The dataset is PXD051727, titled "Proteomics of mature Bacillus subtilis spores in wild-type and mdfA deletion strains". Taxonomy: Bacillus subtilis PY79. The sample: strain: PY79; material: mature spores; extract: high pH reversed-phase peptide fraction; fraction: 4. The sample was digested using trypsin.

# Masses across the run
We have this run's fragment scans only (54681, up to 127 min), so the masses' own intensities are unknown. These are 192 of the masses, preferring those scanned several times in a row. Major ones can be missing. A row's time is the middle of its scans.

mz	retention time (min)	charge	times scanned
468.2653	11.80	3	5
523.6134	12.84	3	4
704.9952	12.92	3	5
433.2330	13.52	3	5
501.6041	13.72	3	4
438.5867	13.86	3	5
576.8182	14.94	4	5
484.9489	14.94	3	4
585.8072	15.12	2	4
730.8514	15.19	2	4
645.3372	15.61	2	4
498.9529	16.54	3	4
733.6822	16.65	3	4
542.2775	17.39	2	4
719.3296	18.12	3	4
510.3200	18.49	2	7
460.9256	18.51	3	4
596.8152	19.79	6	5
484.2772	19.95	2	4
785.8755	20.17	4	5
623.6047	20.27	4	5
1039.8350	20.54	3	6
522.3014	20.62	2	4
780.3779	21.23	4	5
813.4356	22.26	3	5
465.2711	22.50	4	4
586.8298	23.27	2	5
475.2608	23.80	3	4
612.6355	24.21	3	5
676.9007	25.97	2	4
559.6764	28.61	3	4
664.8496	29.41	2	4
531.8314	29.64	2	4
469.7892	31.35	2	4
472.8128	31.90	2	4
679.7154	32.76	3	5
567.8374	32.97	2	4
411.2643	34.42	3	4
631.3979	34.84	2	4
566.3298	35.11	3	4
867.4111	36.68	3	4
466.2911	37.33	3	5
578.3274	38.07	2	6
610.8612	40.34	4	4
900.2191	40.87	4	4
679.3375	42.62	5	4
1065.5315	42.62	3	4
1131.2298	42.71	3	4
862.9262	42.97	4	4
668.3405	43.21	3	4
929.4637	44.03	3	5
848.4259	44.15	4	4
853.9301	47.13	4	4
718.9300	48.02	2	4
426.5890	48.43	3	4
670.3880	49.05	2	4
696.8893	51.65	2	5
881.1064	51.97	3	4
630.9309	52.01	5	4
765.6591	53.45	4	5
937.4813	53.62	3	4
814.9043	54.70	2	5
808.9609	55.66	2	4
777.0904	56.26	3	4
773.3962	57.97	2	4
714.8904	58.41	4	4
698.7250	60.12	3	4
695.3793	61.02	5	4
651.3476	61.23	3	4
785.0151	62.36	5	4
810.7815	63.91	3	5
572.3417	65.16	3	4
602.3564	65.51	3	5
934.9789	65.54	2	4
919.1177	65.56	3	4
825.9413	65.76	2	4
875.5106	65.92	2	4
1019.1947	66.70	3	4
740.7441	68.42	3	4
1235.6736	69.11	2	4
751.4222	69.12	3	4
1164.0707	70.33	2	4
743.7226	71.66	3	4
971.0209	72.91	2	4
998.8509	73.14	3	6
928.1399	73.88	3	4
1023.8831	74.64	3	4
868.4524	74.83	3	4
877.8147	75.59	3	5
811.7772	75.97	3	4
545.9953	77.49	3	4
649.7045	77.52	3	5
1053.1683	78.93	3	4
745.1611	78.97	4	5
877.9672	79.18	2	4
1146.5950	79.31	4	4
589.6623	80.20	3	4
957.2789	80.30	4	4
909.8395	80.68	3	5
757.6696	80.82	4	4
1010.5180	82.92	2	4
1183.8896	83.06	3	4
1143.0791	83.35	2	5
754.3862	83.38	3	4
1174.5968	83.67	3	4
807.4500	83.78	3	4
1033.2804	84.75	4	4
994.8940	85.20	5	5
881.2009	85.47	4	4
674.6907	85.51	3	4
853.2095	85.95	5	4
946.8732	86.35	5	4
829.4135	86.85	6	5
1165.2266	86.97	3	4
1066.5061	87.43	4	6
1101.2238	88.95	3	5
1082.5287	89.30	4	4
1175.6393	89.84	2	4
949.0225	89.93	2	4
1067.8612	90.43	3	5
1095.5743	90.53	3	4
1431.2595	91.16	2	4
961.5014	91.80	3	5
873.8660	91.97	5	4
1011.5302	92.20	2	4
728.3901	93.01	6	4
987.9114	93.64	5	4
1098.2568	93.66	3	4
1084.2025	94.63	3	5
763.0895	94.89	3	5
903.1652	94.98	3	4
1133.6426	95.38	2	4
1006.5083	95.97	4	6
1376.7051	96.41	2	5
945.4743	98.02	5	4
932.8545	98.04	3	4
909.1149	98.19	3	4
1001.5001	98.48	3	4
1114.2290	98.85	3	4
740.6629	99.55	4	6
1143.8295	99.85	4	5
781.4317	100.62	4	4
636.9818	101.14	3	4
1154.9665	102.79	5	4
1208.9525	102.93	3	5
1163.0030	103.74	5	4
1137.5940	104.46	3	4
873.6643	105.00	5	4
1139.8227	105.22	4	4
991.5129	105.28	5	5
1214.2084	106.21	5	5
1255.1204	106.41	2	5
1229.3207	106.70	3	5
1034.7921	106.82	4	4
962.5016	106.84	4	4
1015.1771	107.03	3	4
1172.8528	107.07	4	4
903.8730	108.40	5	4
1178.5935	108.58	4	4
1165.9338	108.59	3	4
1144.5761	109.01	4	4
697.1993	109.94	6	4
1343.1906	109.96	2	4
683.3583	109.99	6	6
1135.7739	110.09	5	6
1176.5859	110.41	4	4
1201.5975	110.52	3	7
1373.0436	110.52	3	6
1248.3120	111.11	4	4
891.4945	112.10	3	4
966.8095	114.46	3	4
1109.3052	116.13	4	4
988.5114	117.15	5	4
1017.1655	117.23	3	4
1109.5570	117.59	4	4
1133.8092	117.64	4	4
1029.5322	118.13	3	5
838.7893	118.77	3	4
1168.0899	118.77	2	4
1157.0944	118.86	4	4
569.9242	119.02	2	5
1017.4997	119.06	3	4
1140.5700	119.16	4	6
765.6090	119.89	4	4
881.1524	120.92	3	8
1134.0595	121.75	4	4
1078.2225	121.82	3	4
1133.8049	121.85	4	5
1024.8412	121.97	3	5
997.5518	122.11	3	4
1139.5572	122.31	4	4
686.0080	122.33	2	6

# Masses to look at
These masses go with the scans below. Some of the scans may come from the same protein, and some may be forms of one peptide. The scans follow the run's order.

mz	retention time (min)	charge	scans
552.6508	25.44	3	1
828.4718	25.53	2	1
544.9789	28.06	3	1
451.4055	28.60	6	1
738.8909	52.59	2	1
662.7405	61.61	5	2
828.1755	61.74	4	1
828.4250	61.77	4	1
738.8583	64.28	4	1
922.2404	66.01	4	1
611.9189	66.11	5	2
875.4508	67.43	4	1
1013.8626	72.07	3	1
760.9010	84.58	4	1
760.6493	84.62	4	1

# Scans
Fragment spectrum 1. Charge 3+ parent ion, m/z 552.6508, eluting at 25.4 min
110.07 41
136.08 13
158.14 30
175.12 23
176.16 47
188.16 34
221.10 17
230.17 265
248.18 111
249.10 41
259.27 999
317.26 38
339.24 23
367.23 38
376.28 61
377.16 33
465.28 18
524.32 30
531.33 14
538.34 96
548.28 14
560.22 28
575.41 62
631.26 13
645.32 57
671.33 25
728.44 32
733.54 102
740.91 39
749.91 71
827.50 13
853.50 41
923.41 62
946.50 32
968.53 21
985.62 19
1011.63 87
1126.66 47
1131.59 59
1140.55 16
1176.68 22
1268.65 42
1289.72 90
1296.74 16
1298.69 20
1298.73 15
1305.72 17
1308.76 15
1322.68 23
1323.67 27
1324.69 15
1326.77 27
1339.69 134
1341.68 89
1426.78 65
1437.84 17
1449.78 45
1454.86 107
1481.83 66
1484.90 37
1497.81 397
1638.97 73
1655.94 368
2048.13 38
Likeliest peptide: [TMT6plex]-HYDYDK[TMT6plex]K[TMT6plex]
Certainty: 90%
Annotation: 376.28 (y1), 733.54 (y2), 1011.63 (y4), 1126.66 (y5), 1289.72 (y6), 367.23 (b1), 645.32 (b3), 923.41 (b5), 339.24 (a1), 1655.94 (p), 110.07 (immonium H), 136.08 (immonium Y), 230.17 (cleaved tag)

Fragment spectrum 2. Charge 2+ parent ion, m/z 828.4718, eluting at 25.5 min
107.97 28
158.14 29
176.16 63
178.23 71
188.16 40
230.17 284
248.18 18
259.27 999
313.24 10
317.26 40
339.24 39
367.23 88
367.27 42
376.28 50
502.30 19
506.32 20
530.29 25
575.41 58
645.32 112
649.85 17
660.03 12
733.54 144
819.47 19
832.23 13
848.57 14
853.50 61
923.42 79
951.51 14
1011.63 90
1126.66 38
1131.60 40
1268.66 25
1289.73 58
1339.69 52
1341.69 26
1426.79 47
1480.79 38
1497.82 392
Same neutral mass as scan 1, in a different charge state and at about the same time. The peaks in common include that scan's b1, b3, b5, y1, y2, y4, y5 and y6.
Likeliest peptide: [TMT6plex]-HYDYDK[TMT6plex]K[TMT6plex]
Certainty: 99%
Annotation: 376.28 (y1), 733.54 (y2), 848.57 (y3), 1011.63 (y4), 506.32 (y4++), 1126.66 (y5), 1289.73 (y6), 367.23 (b1), 530.29 (b2), 645.32 (b3), 923.42 (b5), 339.24 (a1), 502.30 (a2), 819.47 (p-H2O++), 230.17 (cleaved tag)

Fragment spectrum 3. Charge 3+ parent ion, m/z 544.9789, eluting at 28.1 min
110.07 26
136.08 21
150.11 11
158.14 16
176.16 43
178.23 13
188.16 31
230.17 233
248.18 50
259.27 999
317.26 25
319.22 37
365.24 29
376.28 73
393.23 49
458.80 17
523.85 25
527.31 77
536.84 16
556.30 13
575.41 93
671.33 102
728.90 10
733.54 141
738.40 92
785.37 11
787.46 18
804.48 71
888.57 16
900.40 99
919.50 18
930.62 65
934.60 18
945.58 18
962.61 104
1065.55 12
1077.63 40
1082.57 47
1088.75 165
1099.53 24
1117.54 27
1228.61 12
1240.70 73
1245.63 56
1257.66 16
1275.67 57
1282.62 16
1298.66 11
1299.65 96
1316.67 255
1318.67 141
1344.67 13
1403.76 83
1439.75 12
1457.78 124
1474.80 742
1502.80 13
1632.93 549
Likeliest peptide: [TMT6plex]-YYDNDK[TMT6plex]K[TMT6plex]
Certainty: 99%
Annotation: 376.28 (y1), 733.54 (y2), 962.61 (y4), 1077.63 (y5), 1240.70 (y6), 393.23 (b1), 556.30 (b2), 671.33 (b3), 785.37 (b4), 900.40 (b5), 1257.66 (b6), 945.58 (y4-NH3), 365.24 (a1), 1632.93 (p), 136.08 (immonium Y), 230.17 (cleaved tag)

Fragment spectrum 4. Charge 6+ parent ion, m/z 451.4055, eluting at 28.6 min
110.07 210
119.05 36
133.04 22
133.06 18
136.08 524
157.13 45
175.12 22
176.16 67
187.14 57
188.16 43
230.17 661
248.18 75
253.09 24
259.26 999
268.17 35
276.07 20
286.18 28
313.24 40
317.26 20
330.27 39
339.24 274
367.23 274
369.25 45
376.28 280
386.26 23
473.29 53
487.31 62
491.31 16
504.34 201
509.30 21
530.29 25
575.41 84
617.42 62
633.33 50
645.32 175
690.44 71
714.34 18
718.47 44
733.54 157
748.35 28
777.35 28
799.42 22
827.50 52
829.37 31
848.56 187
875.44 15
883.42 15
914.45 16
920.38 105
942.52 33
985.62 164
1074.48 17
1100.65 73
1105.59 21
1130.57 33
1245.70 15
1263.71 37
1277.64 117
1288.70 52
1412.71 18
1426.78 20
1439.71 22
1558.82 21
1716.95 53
Likeliest peptide: [TMT6plex]-HYDC[Carbamidomethyl]DK[TMT6plex]YYDHDK[TMT6plex]K[TMT6plex]
Certainty: 99%
Annotation: 376.28 (y1), 733.54 (y2), 848.56 (y3), 985.62 (y4), 1100.65 (y5), 1263.71 (y6), 1426.78 (y7), 367.23 (b1), 530.29 (b2), 645.32 (b3), 920.38 (b5), 1277.64 (b6), 1245.70 (y6-H2O), 339.24 (a1), 253.09 (internal-DH), 276.07 (internal-DC[Carbamidomethyl]), 473.29 (internal-DK[TMT6plex]), 633.33 (internal-C[Carbamidomethyl]DK[TMT6plex]), 748.35 (internal-DC[Carbamidomethyl]DK[TMT6plex]), 799.42 (internal-DK[TMT6plex]YY), 110.07 (immonium H), 133.04 (immonium C(cam)), 136.08 (immonium Y), 230.17 (cleaved tag)

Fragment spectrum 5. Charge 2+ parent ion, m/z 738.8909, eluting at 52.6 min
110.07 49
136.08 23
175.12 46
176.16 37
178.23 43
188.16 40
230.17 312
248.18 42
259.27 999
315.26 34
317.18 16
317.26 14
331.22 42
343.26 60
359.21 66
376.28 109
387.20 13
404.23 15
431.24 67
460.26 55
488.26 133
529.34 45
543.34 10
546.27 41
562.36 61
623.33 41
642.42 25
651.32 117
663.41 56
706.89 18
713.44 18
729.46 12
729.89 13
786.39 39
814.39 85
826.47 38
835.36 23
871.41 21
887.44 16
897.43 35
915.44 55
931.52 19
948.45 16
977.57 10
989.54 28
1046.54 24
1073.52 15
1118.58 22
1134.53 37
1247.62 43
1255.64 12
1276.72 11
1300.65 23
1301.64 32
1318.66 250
Likeliest peptide: [TMT6plex]-EEYYTWK[TMT6plex]
Certainty: 99%
Annotation: 376.28 (y1), 562.36 (y2), 663.41 (y3), 826.47 (y4), 989.54 (y5), 1118.58 (y6), 359.21 (b1), 488.26 (b2), 651.32 (b3), 814.39 (b4), 915.44 (b5), 897.43 (b5-H2O), 331.22 (a1), 460.26 (a2), 623.33 (a3), 786.39 (a4), 887.44 (a5), 729.89 (p-H2O++), 136.08 (immonium Y), 230.17 (cleaved tag)

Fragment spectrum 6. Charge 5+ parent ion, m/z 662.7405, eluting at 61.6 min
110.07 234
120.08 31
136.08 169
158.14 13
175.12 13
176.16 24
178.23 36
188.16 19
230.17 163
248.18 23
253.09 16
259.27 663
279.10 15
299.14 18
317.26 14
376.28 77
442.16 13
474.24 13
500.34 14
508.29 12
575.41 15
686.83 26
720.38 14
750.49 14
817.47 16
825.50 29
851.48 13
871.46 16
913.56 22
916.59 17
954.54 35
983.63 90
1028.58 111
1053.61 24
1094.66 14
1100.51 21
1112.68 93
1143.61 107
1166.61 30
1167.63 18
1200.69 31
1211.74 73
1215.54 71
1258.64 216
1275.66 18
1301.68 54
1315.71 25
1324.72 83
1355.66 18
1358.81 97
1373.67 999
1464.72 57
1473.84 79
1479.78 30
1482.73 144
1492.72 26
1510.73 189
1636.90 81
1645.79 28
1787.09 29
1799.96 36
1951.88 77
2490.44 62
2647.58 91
Likeliest peptide: [TMT6plex]-K[TMT6plex]YYDDDDHYYDFVESYK[TMT6plex]K[TMT6plex]
Certainty: 99%
Annotation: 376.28 (y1), 983.63 (y4), 1112.68 (y5), 1211.74 (y6), 1358.81 (y7), 1473.84 (y8), 1636.90 (y9), 1799.96 (y10), 750.49 (b2), 913.56 (b3), 1028.58 (b4), 1143.61 (b5), 1258.64 (b6), 1373.67 (b7), 1510.73 (b8), 1951.88 (b11), 1094.66 (y5-H2O), 1355.66 (b7-H2O), 1492.72 (b8-H2O), 1482.73 (a8), 253.09 (internal-DH), 279.10 (internal-YD), 442.16 (internal-YYD), 110.07 (immonium H), 120.08 (immonium F), 136.08 (immonium Y), 230.17 (cleaved tag)

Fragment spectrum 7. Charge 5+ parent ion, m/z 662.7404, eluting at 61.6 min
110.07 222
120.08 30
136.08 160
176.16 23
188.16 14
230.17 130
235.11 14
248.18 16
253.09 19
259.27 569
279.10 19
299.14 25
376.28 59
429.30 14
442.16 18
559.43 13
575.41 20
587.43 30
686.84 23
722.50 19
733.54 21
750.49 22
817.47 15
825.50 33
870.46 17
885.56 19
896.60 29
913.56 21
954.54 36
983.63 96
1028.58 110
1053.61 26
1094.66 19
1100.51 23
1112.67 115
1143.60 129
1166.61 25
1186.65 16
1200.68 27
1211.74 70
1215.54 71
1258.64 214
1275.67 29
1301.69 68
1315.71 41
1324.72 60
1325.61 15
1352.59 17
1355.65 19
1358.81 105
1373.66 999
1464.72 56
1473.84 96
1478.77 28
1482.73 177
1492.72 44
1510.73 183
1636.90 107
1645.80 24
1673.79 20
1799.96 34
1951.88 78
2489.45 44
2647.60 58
Same precursor as scan 6 and at about the same time. Shared peaks include scan 6's y1, y4, y5, y6, y7, y8, y9 and y10.
Likeliest peptide: [TMT6plex]-K[TMT6plex]YYDDDDHYYDFVESYK[TMT6plex]K[TMT6plex]
Certainty: 99%
Annotation: 376.28 (y1), 733.54 (y2), 896.60 (y3), 983.63 (y4), 1112.67 (y5), 1211.74 (y6), 1358.81 (y7), 1473.84 (y8), 1636.90 (y9), 1799.96 (y10), 587.43 (b1), 750.49 (b2), 913.56 (b3), 1028.58 (b4), 1143.60 (b5), 1258.64 (b6), 1373.66 (b7), 1510.73 (b8), 1673.79 (b9), 1951.88 (b11), 1094.66 (y5-H2O), 1355.65 (b7-H2O), 1492.72 (b8-H2O), 559.43 (a1), 722.50 (a2), 885.56 (a3), 1482.73 (a8), 1645.80 (a9), 253.09 (internal-DH), 279.10 (internal-YD), 442.16 (internal-YYD), 110.07 (immonium H), 120.08 (immonium F), 136.08 (immonium Y), 230.17 (cleaved tag)

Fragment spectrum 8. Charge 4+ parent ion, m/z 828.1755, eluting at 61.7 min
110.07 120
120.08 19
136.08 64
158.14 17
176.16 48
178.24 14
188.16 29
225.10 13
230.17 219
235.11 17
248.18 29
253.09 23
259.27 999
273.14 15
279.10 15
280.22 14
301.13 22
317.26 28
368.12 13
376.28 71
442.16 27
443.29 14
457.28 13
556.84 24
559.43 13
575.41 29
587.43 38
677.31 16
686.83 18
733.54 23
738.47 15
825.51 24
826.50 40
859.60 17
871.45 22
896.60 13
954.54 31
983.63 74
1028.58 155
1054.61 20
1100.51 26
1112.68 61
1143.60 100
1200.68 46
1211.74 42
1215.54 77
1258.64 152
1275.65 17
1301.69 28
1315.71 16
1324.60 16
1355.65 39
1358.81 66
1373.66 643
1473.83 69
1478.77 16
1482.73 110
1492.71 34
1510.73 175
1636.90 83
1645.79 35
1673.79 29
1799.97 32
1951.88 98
Same neutral mass as scan 6, in a different charge state and at about the same time. Shared peaks include that scan's y1, y4, y5, y6, y7, y8, y9 and y10.
Likeliest peptide: [TMT6plex]-K[TMT6plex]YYDDDDHYYDFVESYK[TMT6plex]K[TMT6plex]
Certainty: 99%
Annotation: 376.28 (y1), 733.54 (y2), 896.60 (y3), 983.63 (y4), 1112.68 (y5), 556.84 (y5++), 1211.74 (y6), 1358.81 (y7), 1473.83 (y8), 1636.90 (y9), 1799.97 (y10), 587.43 (b1), 457.28 (b3++), 1028.58 (b4), 1143.60 (b5), 1258.64 (b6), 1373.66 (b7), 1510.73 (b8), 1673.79 (b9), 1951.88 (b11), 1355.65 (b7-H2O), 1492.71 (b8-H2O), 559.43 (a1), 1482.73 (a8), 1645.79 (a9), 225.10 (internal-DH-CO), 253.09 (internal-DH), 273.14 (internal-HY-CO), 279.10 (internal-YD), 301.13 (internal-HY), 368.12 (internal-DDH), 442.16 (internal-YYD), 110.07 (immonium H), 120.08 (immonium F), 136.08 (immonium Y), 230.17 (cleaved tag)

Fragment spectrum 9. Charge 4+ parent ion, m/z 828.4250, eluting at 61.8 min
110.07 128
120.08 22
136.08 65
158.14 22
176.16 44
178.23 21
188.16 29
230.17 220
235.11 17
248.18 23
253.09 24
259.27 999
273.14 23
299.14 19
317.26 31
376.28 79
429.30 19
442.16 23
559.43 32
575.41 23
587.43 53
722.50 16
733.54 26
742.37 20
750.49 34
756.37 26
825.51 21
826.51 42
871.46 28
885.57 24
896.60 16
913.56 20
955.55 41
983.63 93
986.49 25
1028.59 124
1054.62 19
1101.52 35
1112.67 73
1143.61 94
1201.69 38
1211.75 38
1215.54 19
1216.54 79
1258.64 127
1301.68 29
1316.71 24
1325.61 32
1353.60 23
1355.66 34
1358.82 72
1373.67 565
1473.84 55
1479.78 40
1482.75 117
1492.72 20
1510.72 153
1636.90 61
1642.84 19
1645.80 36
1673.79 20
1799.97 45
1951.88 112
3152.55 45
Likeliest peptide: [TMT6plex]-K[TMT6plex]YYDDDDHYYDFVESYK[TMT6plex]K[TMT6plex] as its M+1 isotope
Certainty: 99%
Annotation: 376.28 (y1), 733.54 (y2), 896.60 (y3), 983.63 (y4), 1112.67 (y5), 1211.75 (y6), 1358.82 (y7), 1473.84 (y8), 1636.90 (y9), 1799.97 (y10), 587.43 (b1), 750.49 (b2), 913.56 (b3), 1028.59 (b4), 1143.61 (b5), 1258.64 (b6), 1373.67 (b7), 1510.72 (b8), 1673.79 (b9), 1951.88 (b11), 1355.66 (b7-H2O), 1492.72 (b8-H2O), 559.43 (a1), 722.50 (a2), 885.57 (a3), 1645.80 (a9), 253.09 (internal-DH), 442.16 (internal-YYD), 110.07 (immonium H), 120.08 (immonium F), 136.08 (immonium Y), 230.17 (cleaved tag)

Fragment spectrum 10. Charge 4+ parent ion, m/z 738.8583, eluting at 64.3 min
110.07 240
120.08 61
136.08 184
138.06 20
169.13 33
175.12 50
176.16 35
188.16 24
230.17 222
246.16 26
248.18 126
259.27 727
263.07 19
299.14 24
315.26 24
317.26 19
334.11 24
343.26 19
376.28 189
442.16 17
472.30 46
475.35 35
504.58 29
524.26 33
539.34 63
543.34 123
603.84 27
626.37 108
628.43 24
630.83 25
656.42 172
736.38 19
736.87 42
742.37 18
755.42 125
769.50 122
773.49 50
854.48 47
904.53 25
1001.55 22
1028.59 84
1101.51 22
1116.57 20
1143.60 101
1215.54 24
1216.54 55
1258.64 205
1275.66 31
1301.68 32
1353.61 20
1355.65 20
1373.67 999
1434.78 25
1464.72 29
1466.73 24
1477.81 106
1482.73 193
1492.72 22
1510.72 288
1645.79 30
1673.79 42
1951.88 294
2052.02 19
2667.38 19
Against scan 7, the neutral mass is about 357.26 Da lighter. Recurring here: that scan's b4, b5, b6, b7, b8, b9, b11 and y1. Moved by the same mass: scan 7's y3 to 539.34 (y2 here), y4 to 626.37 (y3 here), y5 to 755.42 (y4 here), y6 to 854.48 (y5 here), y7 to 1001.55 (y6 here).
Likeliest peptide: [TMT6plex]-K[TMT6plex]YYDDDDHYYDFVESYK[TMT6plex]
Certainty: 99%
Annotation: 376.28 (y1), 539.34 (y2), 626.37 (y3), 755.42 (y4), 854.48 (y5), 1001.55 (y6), 1116.57 (y7), 1028.59 (b4), 1143.60 (b5), 1258.64 (b6), 1373.67 (b7), 1510.72 (b8), 1673.79 (b9), 1951.88 (b11), 1355.65 (b7-H2O), 1492.72 (b8-H2O), 1482.73 (a8), 1645.79 (a9), 442.16 (internal-YYD), 110.07 (immonium H), 120.08 (immonium F), 136.08 (immonium Y), 230.17 (cleaved tag)

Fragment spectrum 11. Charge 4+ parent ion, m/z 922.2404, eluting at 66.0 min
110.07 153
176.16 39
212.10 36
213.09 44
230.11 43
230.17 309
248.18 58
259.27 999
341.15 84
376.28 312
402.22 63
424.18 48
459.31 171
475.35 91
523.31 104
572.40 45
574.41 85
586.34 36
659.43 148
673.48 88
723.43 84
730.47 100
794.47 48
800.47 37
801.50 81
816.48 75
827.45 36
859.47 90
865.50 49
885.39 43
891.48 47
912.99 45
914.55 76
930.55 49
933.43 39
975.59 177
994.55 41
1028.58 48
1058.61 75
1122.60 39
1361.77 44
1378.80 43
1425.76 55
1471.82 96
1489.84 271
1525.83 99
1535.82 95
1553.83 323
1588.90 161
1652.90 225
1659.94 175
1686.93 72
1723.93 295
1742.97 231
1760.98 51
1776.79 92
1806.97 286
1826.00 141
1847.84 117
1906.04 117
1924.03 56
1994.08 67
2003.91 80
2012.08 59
Likeliest peptide: [TMT6plex]-SSVK[TMT6plex]DTM[Oxidation]TTQVATVSPNQTIQEAASLM[Oxidation]K[TMT6plex]
Certainty: 90%
Annotation: 376.28 (y1), 523.31 (y2), 723.43 (y4), 794.47 (y5), 865.50 (y6), 994.55 (y7), 1122.60 (y8), 975.59 (b5), 1425.76 (b9), 1553.83 (b10), 1652.90 (b11), 1723.93 (b12), 912.99 (b13++), 1924.03 (b14), 459.31 (y2-CH4SO), 572.40 (y3-CH4SO), 659.43 (y4-CH4SO), 730.47 (y5-CH4SO), 801.50 (y6-CH4SO), 930.55 (y7-CH4SO), 1058.61 (y8-CH4SO), 1361.77 (b9-CH4SO), 1489.84 (b10-CH4SO), 1535.82 (b10-H2O), 1588.90 (b11-CH4SO), 1659.94 (b12-CH4SO), 1760.98 (b13-CH4SO), 1806.97 (b13-H2O), 1906.04 (b14-H2O), 1525.83 (a10), 212.10 (internal-AAS-H2O), 230.11 (internal-AAS), 230.17 (cleaved tag)

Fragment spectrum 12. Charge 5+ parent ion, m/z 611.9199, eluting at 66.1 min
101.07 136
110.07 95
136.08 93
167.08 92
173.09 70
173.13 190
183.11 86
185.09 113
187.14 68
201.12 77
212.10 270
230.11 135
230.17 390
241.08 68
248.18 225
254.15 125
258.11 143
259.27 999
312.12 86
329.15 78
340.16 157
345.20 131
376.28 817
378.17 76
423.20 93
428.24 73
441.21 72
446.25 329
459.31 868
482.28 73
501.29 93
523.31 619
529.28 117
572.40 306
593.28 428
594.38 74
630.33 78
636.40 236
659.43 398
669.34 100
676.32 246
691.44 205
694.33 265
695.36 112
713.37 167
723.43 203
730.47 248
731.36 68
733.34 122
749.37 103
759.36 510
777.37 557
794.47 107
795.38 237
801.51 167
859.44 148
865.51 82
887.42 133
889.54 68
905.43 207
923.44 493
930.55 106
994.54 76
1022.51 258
Against scan 11, the neutral mass is about 630.37 Da lighter. Shared peaks include scan 11's y1, y2, y4, y5, y6 and y7. Moved by the same mass: scan 11's b9 to 795.38 (b5 here), b10 to 923.44 (b6 here), b11 to 1022.51 (b7 here).
Likeliest peptide: [TMT6plex]-DTM[Oxidation]TTQVATVSPNQTIQEAASLM[Oxidation]K[TMT6plex]
Certainty: 99%
Annotation: 376.28 (y1), 523.31 (y2), 636.40 (y3), 723.43 (y4), 794.47 (y5), 865.51 (y6), 994.54 (y7), 345.20 (b1), 446.25 (b2), 593.28 (b3), 694.33 (b4), 795.38 (b5), 923.44 (b6), 1022.51 (b7), 459.31 (y2-CH4SO), 572.40 (y3-CH4SO), 659.43 (y4-CH4SO), 730.47 (y5-CH4SO), 801.51 (y6-CH4SO), 930.55 (y7-CH4SO), 428.24 (b2-H2O), 529.28 (b3-CH4SO), 630.33 (b4-CH4SO), 676.32 (b4-H2O), 777.37 (b5-H2O), 859.44 (b6-CH4SO), 905.43 (b6-H2O), 212.10 (internal-AAS-H2O), 230.11 (internal-AAS), 329.15 (internal-QEA), 340.16 (internal-PNQ), 441.21 (internal-PNQT), 101.07 (immonium Q), 230.17 (cleaved tag)

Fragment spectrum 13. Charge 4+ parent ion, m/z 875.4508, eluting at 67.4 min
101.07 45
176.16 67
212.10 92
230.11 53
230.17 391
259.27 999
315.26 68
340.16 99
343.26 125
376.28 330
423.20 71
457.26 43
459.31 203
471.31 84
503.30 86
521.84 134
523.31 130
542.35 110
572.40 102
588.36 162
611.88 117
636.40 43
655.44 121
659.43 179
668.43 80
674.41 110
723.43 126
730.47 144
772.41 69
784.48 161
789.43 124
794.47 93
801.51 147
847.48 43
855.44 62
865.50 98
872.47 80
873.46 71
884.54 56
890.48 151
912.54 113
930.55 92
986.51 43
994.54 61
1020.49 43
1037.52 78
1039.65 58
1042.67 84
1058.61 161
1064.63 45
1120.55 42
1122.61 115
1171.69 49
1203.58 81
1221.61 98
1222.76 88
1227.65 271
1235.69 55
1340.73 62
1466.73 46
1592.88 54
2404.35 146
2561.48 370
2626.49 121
Compared with scan 11, this peptide measures about 187.16 Da lighter. The peaks in common include that scan's y1, y2, y4, y5, y6, y7 and y8.
Likeliest peptide: [Acetyl]-SSVK[TMT6plex]DTM[Oxidation]TTQVATVSPNQTIQEAASLM[Oxidation]K[TMT6plex]
Certainty: 90%
Annotation: 376.28 (y1), 523.31 (y2), 636.40 (y3), 723.43 (y4), 794.47 (y5), 865.50 (y6), 994.54 (y7), 1122.61 (y8), 1235.69 (y9), 459.31 (y2-CH4SO), 572.40 (y3-CH4SO), 659.43 (y4-CH4SO), 730.47 (y5-CH4SO), 801.51 (y6-CH4SO), 930.55 (y7-CH4SO), 1058.61 (y8-CH4SO), 1171.69 (y9-CH4SO), 873.46 (y14-NH3++), 1120.55 (b8-NH3), 101.07 (immonium Q), 230.17 (cleaved tag)
Likely co-fragmented peptide: [TMT6plex]-LQALEQAEDLPM[Oxidation]PK[TMT6plex]PDK[TMT6plex], charge 3, m/z 876.16; its peaks: 471.31 (b2), 542.35 (b3), 588.36 (y3), 655.44 (b4), 784.48 (b5), 912.54 (b6), 1042.67 (y5), 1227.65 (b9), 1340.73 (b10)

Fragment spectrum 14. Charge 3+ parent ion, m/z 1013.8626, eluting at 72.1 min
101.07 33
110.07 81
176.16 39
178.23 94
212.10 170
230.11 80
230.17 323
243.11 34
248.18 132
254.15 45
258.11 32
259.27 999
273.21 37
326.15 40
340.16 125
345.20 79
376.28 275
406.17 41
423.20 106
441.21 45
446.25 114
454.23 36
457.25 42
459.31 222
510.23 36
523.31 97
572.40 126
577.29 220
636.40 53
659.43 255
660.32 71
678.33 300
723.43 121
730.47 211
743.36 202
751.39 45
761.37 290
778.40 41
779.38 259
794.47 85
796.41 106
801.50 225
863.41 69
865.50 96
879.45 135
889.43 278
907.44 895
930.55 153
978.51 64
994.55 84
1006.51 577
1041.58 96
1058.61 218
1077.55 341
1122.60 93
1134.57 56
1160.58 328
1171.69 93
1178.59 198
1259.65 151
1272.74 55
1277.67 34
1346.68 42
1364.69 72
Compared with scan 12, this peptide measures about 16.00 Da lighter. Shared peaks include that scan's b2, y1, y2, y3, y4, y5, y6 and y7. Shifted by that mass: scan 12's b3 to 577.29, b4 to 678.33, b5 to 779.38, b6 to 907.44, b7 to 1006.51.
Likeliest peptide: [TMT6plex]-DTMTTQVATVSPNQTIQEAASLM[Oxidation]K[TMT6plex]
Certainty: 99%
Annotation: 376.28 (y1), 523.31 (y2), 636.40 (y3), 723.43 (y4), 794.47 (y5), 865.50 (y6), 994.55 (y7), 1122.60 (y8), 345.20 (b1), 446.25 (b2), 577.29 (b3), 678.33 (b4), 779.38 (b5), 907.44 (b6), 1006.51 (b7), 1077.55 (b8), 1178.59 (b9), 1277.67 (b10), 1364.69 (b11), 459.31 (y2-CH4SO), 572.40 (y3-CH4SO), 659.43 (y4-CH4SO), 730.47 (y5-CH4SO), 801.50 (y6-CH4SO), 930.55 (y7-CH4SO), 1058.61 (y8-CH4SO), 1171.69 (y9-CH4SO), 1272.74 (y10-CH4SO), 660.32 (b4-H2O), 761.37 (b5-H2O), 889.43 (b6-H2O), 1160.58 (b9-H2O), 1259.65 (b10-H2O), 1346.68 (b11-H2O), 751.39 (a5), 879.45 (a6), 978.51 (a7), 212.10 (internal-PN), 230.11 (internal-TQ), 243.11 (internal-NQ), 258.11 (internal-QE), 340.16 (internal-PNQ), 441.21 (internal-PNQT), 101.07 (immonium Q), 230.17 (cleaved tag)

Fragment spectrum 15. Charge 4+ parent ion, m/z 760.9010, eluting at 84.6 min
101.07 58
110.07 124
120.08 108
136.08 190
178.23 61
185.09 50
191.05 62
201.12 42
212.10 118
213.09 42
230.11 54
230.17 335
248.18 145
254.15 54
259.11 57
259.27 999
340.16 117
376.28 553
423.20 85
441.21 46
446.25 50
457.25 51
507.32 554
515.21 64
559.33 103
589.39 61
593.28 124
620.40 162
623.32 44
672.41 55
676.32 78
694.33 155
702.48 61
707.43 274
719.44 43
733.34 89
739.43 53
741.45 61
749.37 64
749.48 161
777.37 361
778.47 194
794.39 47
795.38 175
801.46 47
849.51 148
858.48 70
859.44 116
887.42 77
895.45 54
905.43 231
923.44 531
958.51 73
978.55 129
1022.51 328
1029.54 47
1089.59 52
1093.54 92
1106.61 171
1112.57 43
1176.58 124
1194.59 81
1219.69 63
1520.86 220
Likeliest peptide: [TMT6plex]-DTM[Oxidation]TTQVATVSPNQTIQEAASLMK[TMT6plex] as its M+1 isotope
Certainty: 95%
Annotation: 376.28 (y1), 507.32 (y2), 620.40 (y3), 707.43 (y4), 778.47 (y5), 849.51 (y6), 978.55 (y7), 1106.61 (y8), 1219.69 (y9), 446.25 (b2), 593.28 (b3), 694.33 (b4), 795.38 (b5), 923.44 (b6), 1022.51 (b7), 1093.54 (b8), 1194.59 (b9), 1089.59 (y8-NH3), 676.32 (b4-H2O), 777.37 (b5-H2O), 859.44 (b6-CH4SO), 905.43 (b6-H2O), 958.51 (b7-CH4SO), 1029.54 (b8-CH4SO), 1176.58 (b9-H2O), 895.45 (a6), 185.09 (internal-SP), 201.12 (internal-TV), 212.10 (internal-PN), 230.11 (internal-TQ), 340.16 (internal-PNQ), 441.21 (internal-PNQT), 101.07 (immonium Q), 230.17 (cleaved tag)

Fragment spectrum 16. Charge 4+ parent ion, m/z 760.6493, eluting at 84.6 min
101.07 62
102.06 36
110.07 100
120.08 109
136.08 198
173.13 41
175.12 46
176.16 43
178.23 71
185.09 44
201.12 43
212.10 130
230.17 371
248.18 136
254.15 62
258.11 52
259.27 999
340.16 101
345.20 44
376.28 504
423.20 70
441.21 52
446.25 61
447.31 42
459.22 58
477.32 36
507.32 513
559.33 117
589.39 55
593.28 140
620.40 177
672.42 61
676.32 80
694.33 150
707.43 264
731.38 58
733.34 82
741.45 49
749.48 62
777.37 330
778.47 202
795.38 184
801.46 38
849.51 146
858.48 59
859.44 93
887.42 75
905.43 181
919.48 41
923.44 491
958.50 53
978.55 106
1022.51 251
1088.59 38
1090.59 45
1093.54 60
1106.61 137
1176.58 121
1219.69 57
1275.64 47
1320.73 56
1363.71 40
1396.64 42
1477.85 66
Same neutral mass as scan 14, in a different charge state, but 13 min later. A modification may sit on another residue here, which would move the fragments between the two sites. The peaks in common include that scan's b1, b2 and y1.
Likeliest peptide: [TMT6plex]-DTM[Oxidation]TTQVATVSPNQTIQEAASLMK[TMT6plex]
Certainty: 99%
Annotation: 376.28 (y1), 507.32 (y2), 620.40 (y3), 707.43 (y4), 778.47 (y5), 849.51 (y6), 978.55 (y7), 1106.61 (y8), 1219.69 (y9), 1320.73 (y10), 345.20 (b1), 446.25 (b2), 593.28 (b3), 694.33 (b4), 795.38 (b5), 923.44 (b6), 1022.51 (b7), 1093.54 (b8), 676.32 (b4-H2O), 731.38 (b5-CH4SO), 777.37 (b5-H2O), 859.44 (b6-CH4SO), 905.43 (b6-H2O), 958.50 (b7-CH4SO), 1176.58 (b9-H2O), 1275.64 (b10-H2O), 173.13 (internal-TV-CO), 185.09 (internal-SP), 201.12 (internal-TV), 212.10 (internal-PN), 258.11 (internal-QE), 340.16 (internal-PNQ), 441.21 (internal-PNQT), 101.07 (immonium Q), 102.06 (immonium E), 230.17 (cleaved tag)

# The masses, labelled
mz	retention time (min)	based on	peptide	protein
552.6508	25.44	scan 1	[TMT6plex]-HYDYDK[TMT6plex]K[TMT6plex]	ynzH
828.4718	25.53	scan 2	[TMT6plex]-HYDYDK[TMT6plex]K[TMT6plex]	ynzH
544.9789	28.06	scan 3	[TMT6plex]-YYDNDK[TMT6plex]K[TMT6plex]	ynzH
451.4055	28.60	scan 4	[TMT6plex]-HYDC[Carbamidomethyl]DK[TMT6plex]YYDHDK[TMT6plex]K[TMT6plex]	ynzH
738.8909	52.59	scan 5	[TMT6plex]-EEYYTWK[TMT6plex]	ynzH
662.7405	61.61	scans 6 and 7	[TMT6plex]-K[TMT6plex]YYDDDDHYYDFVESYK[TMT6plex]K[TMT6plex]	ynzH
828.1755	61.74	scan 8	[TMT6plex]-K[TMT6plex]YYDDDDHYYDFVESYK[TMT6plex]K[TMT6plex]	ynzH
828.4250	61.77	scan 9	[TMT6plex]-K[TMT6plex]YYDDDDHYYDFVESYK[TMT6plex]K[TMT6plex] as its M+1 isotope	ynzH
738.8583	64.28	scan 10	[TMT6plex]-K[TMT6plex]YYDDDDHYYDFVESYK[TMT6plex]	ynzH
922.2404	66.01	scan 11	[TMT6plex]-SSVK[TMT6plex]DTM[Oxidation]TTQVATVSPNQTIQEAASLM[Oxidation]K[TMT6plex]	yhcV
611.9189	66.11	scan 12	[TMT6plex]-DTM[Oxidation]TTQVATVSPNQTIQEAASLM[Oxidation]K[TMT6plex]	yhcV
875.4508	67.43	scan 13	[Acetyl]-SSVK[TMT6plex]DTM[Oxidation]TTQVATVSPNQTIQEAASLM[Oxidation]K[TMT6plex]	yhcV
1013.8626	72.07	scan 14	[TMT6plex]-DTMTTQVATVSPNQTIQEAASLM[Oxidation]K[TMT6plex]	yhcV
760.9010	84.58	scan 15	[TMT6plex]-DTM[Oxidation]TTQVATVSPNQTIQEAASLMK[TMT6plex] as its M+1 isotope	yhcV
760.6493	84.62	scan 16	[TMT6plex]-DTM[Oxidation]TTQVATVSPNQTIQEAASLMK[TMT6plex]	yhcV

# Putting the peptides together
- Scans 1, 2, 3, 4, 5, 6, 7, 8, 9 and 10: 6 peptides of Uncharacterized protein YnzH (ynzH, O31802). These scans cover residues 9-15, 22-48 and 67-84 of its 86 residues.
- Scans 11, 12, 13, 14, 15 and 16: 2 peptides of CBS domain-containing protein YhcV (yhcV, P54606). These scans cover residues 2-29 of its 140 residues.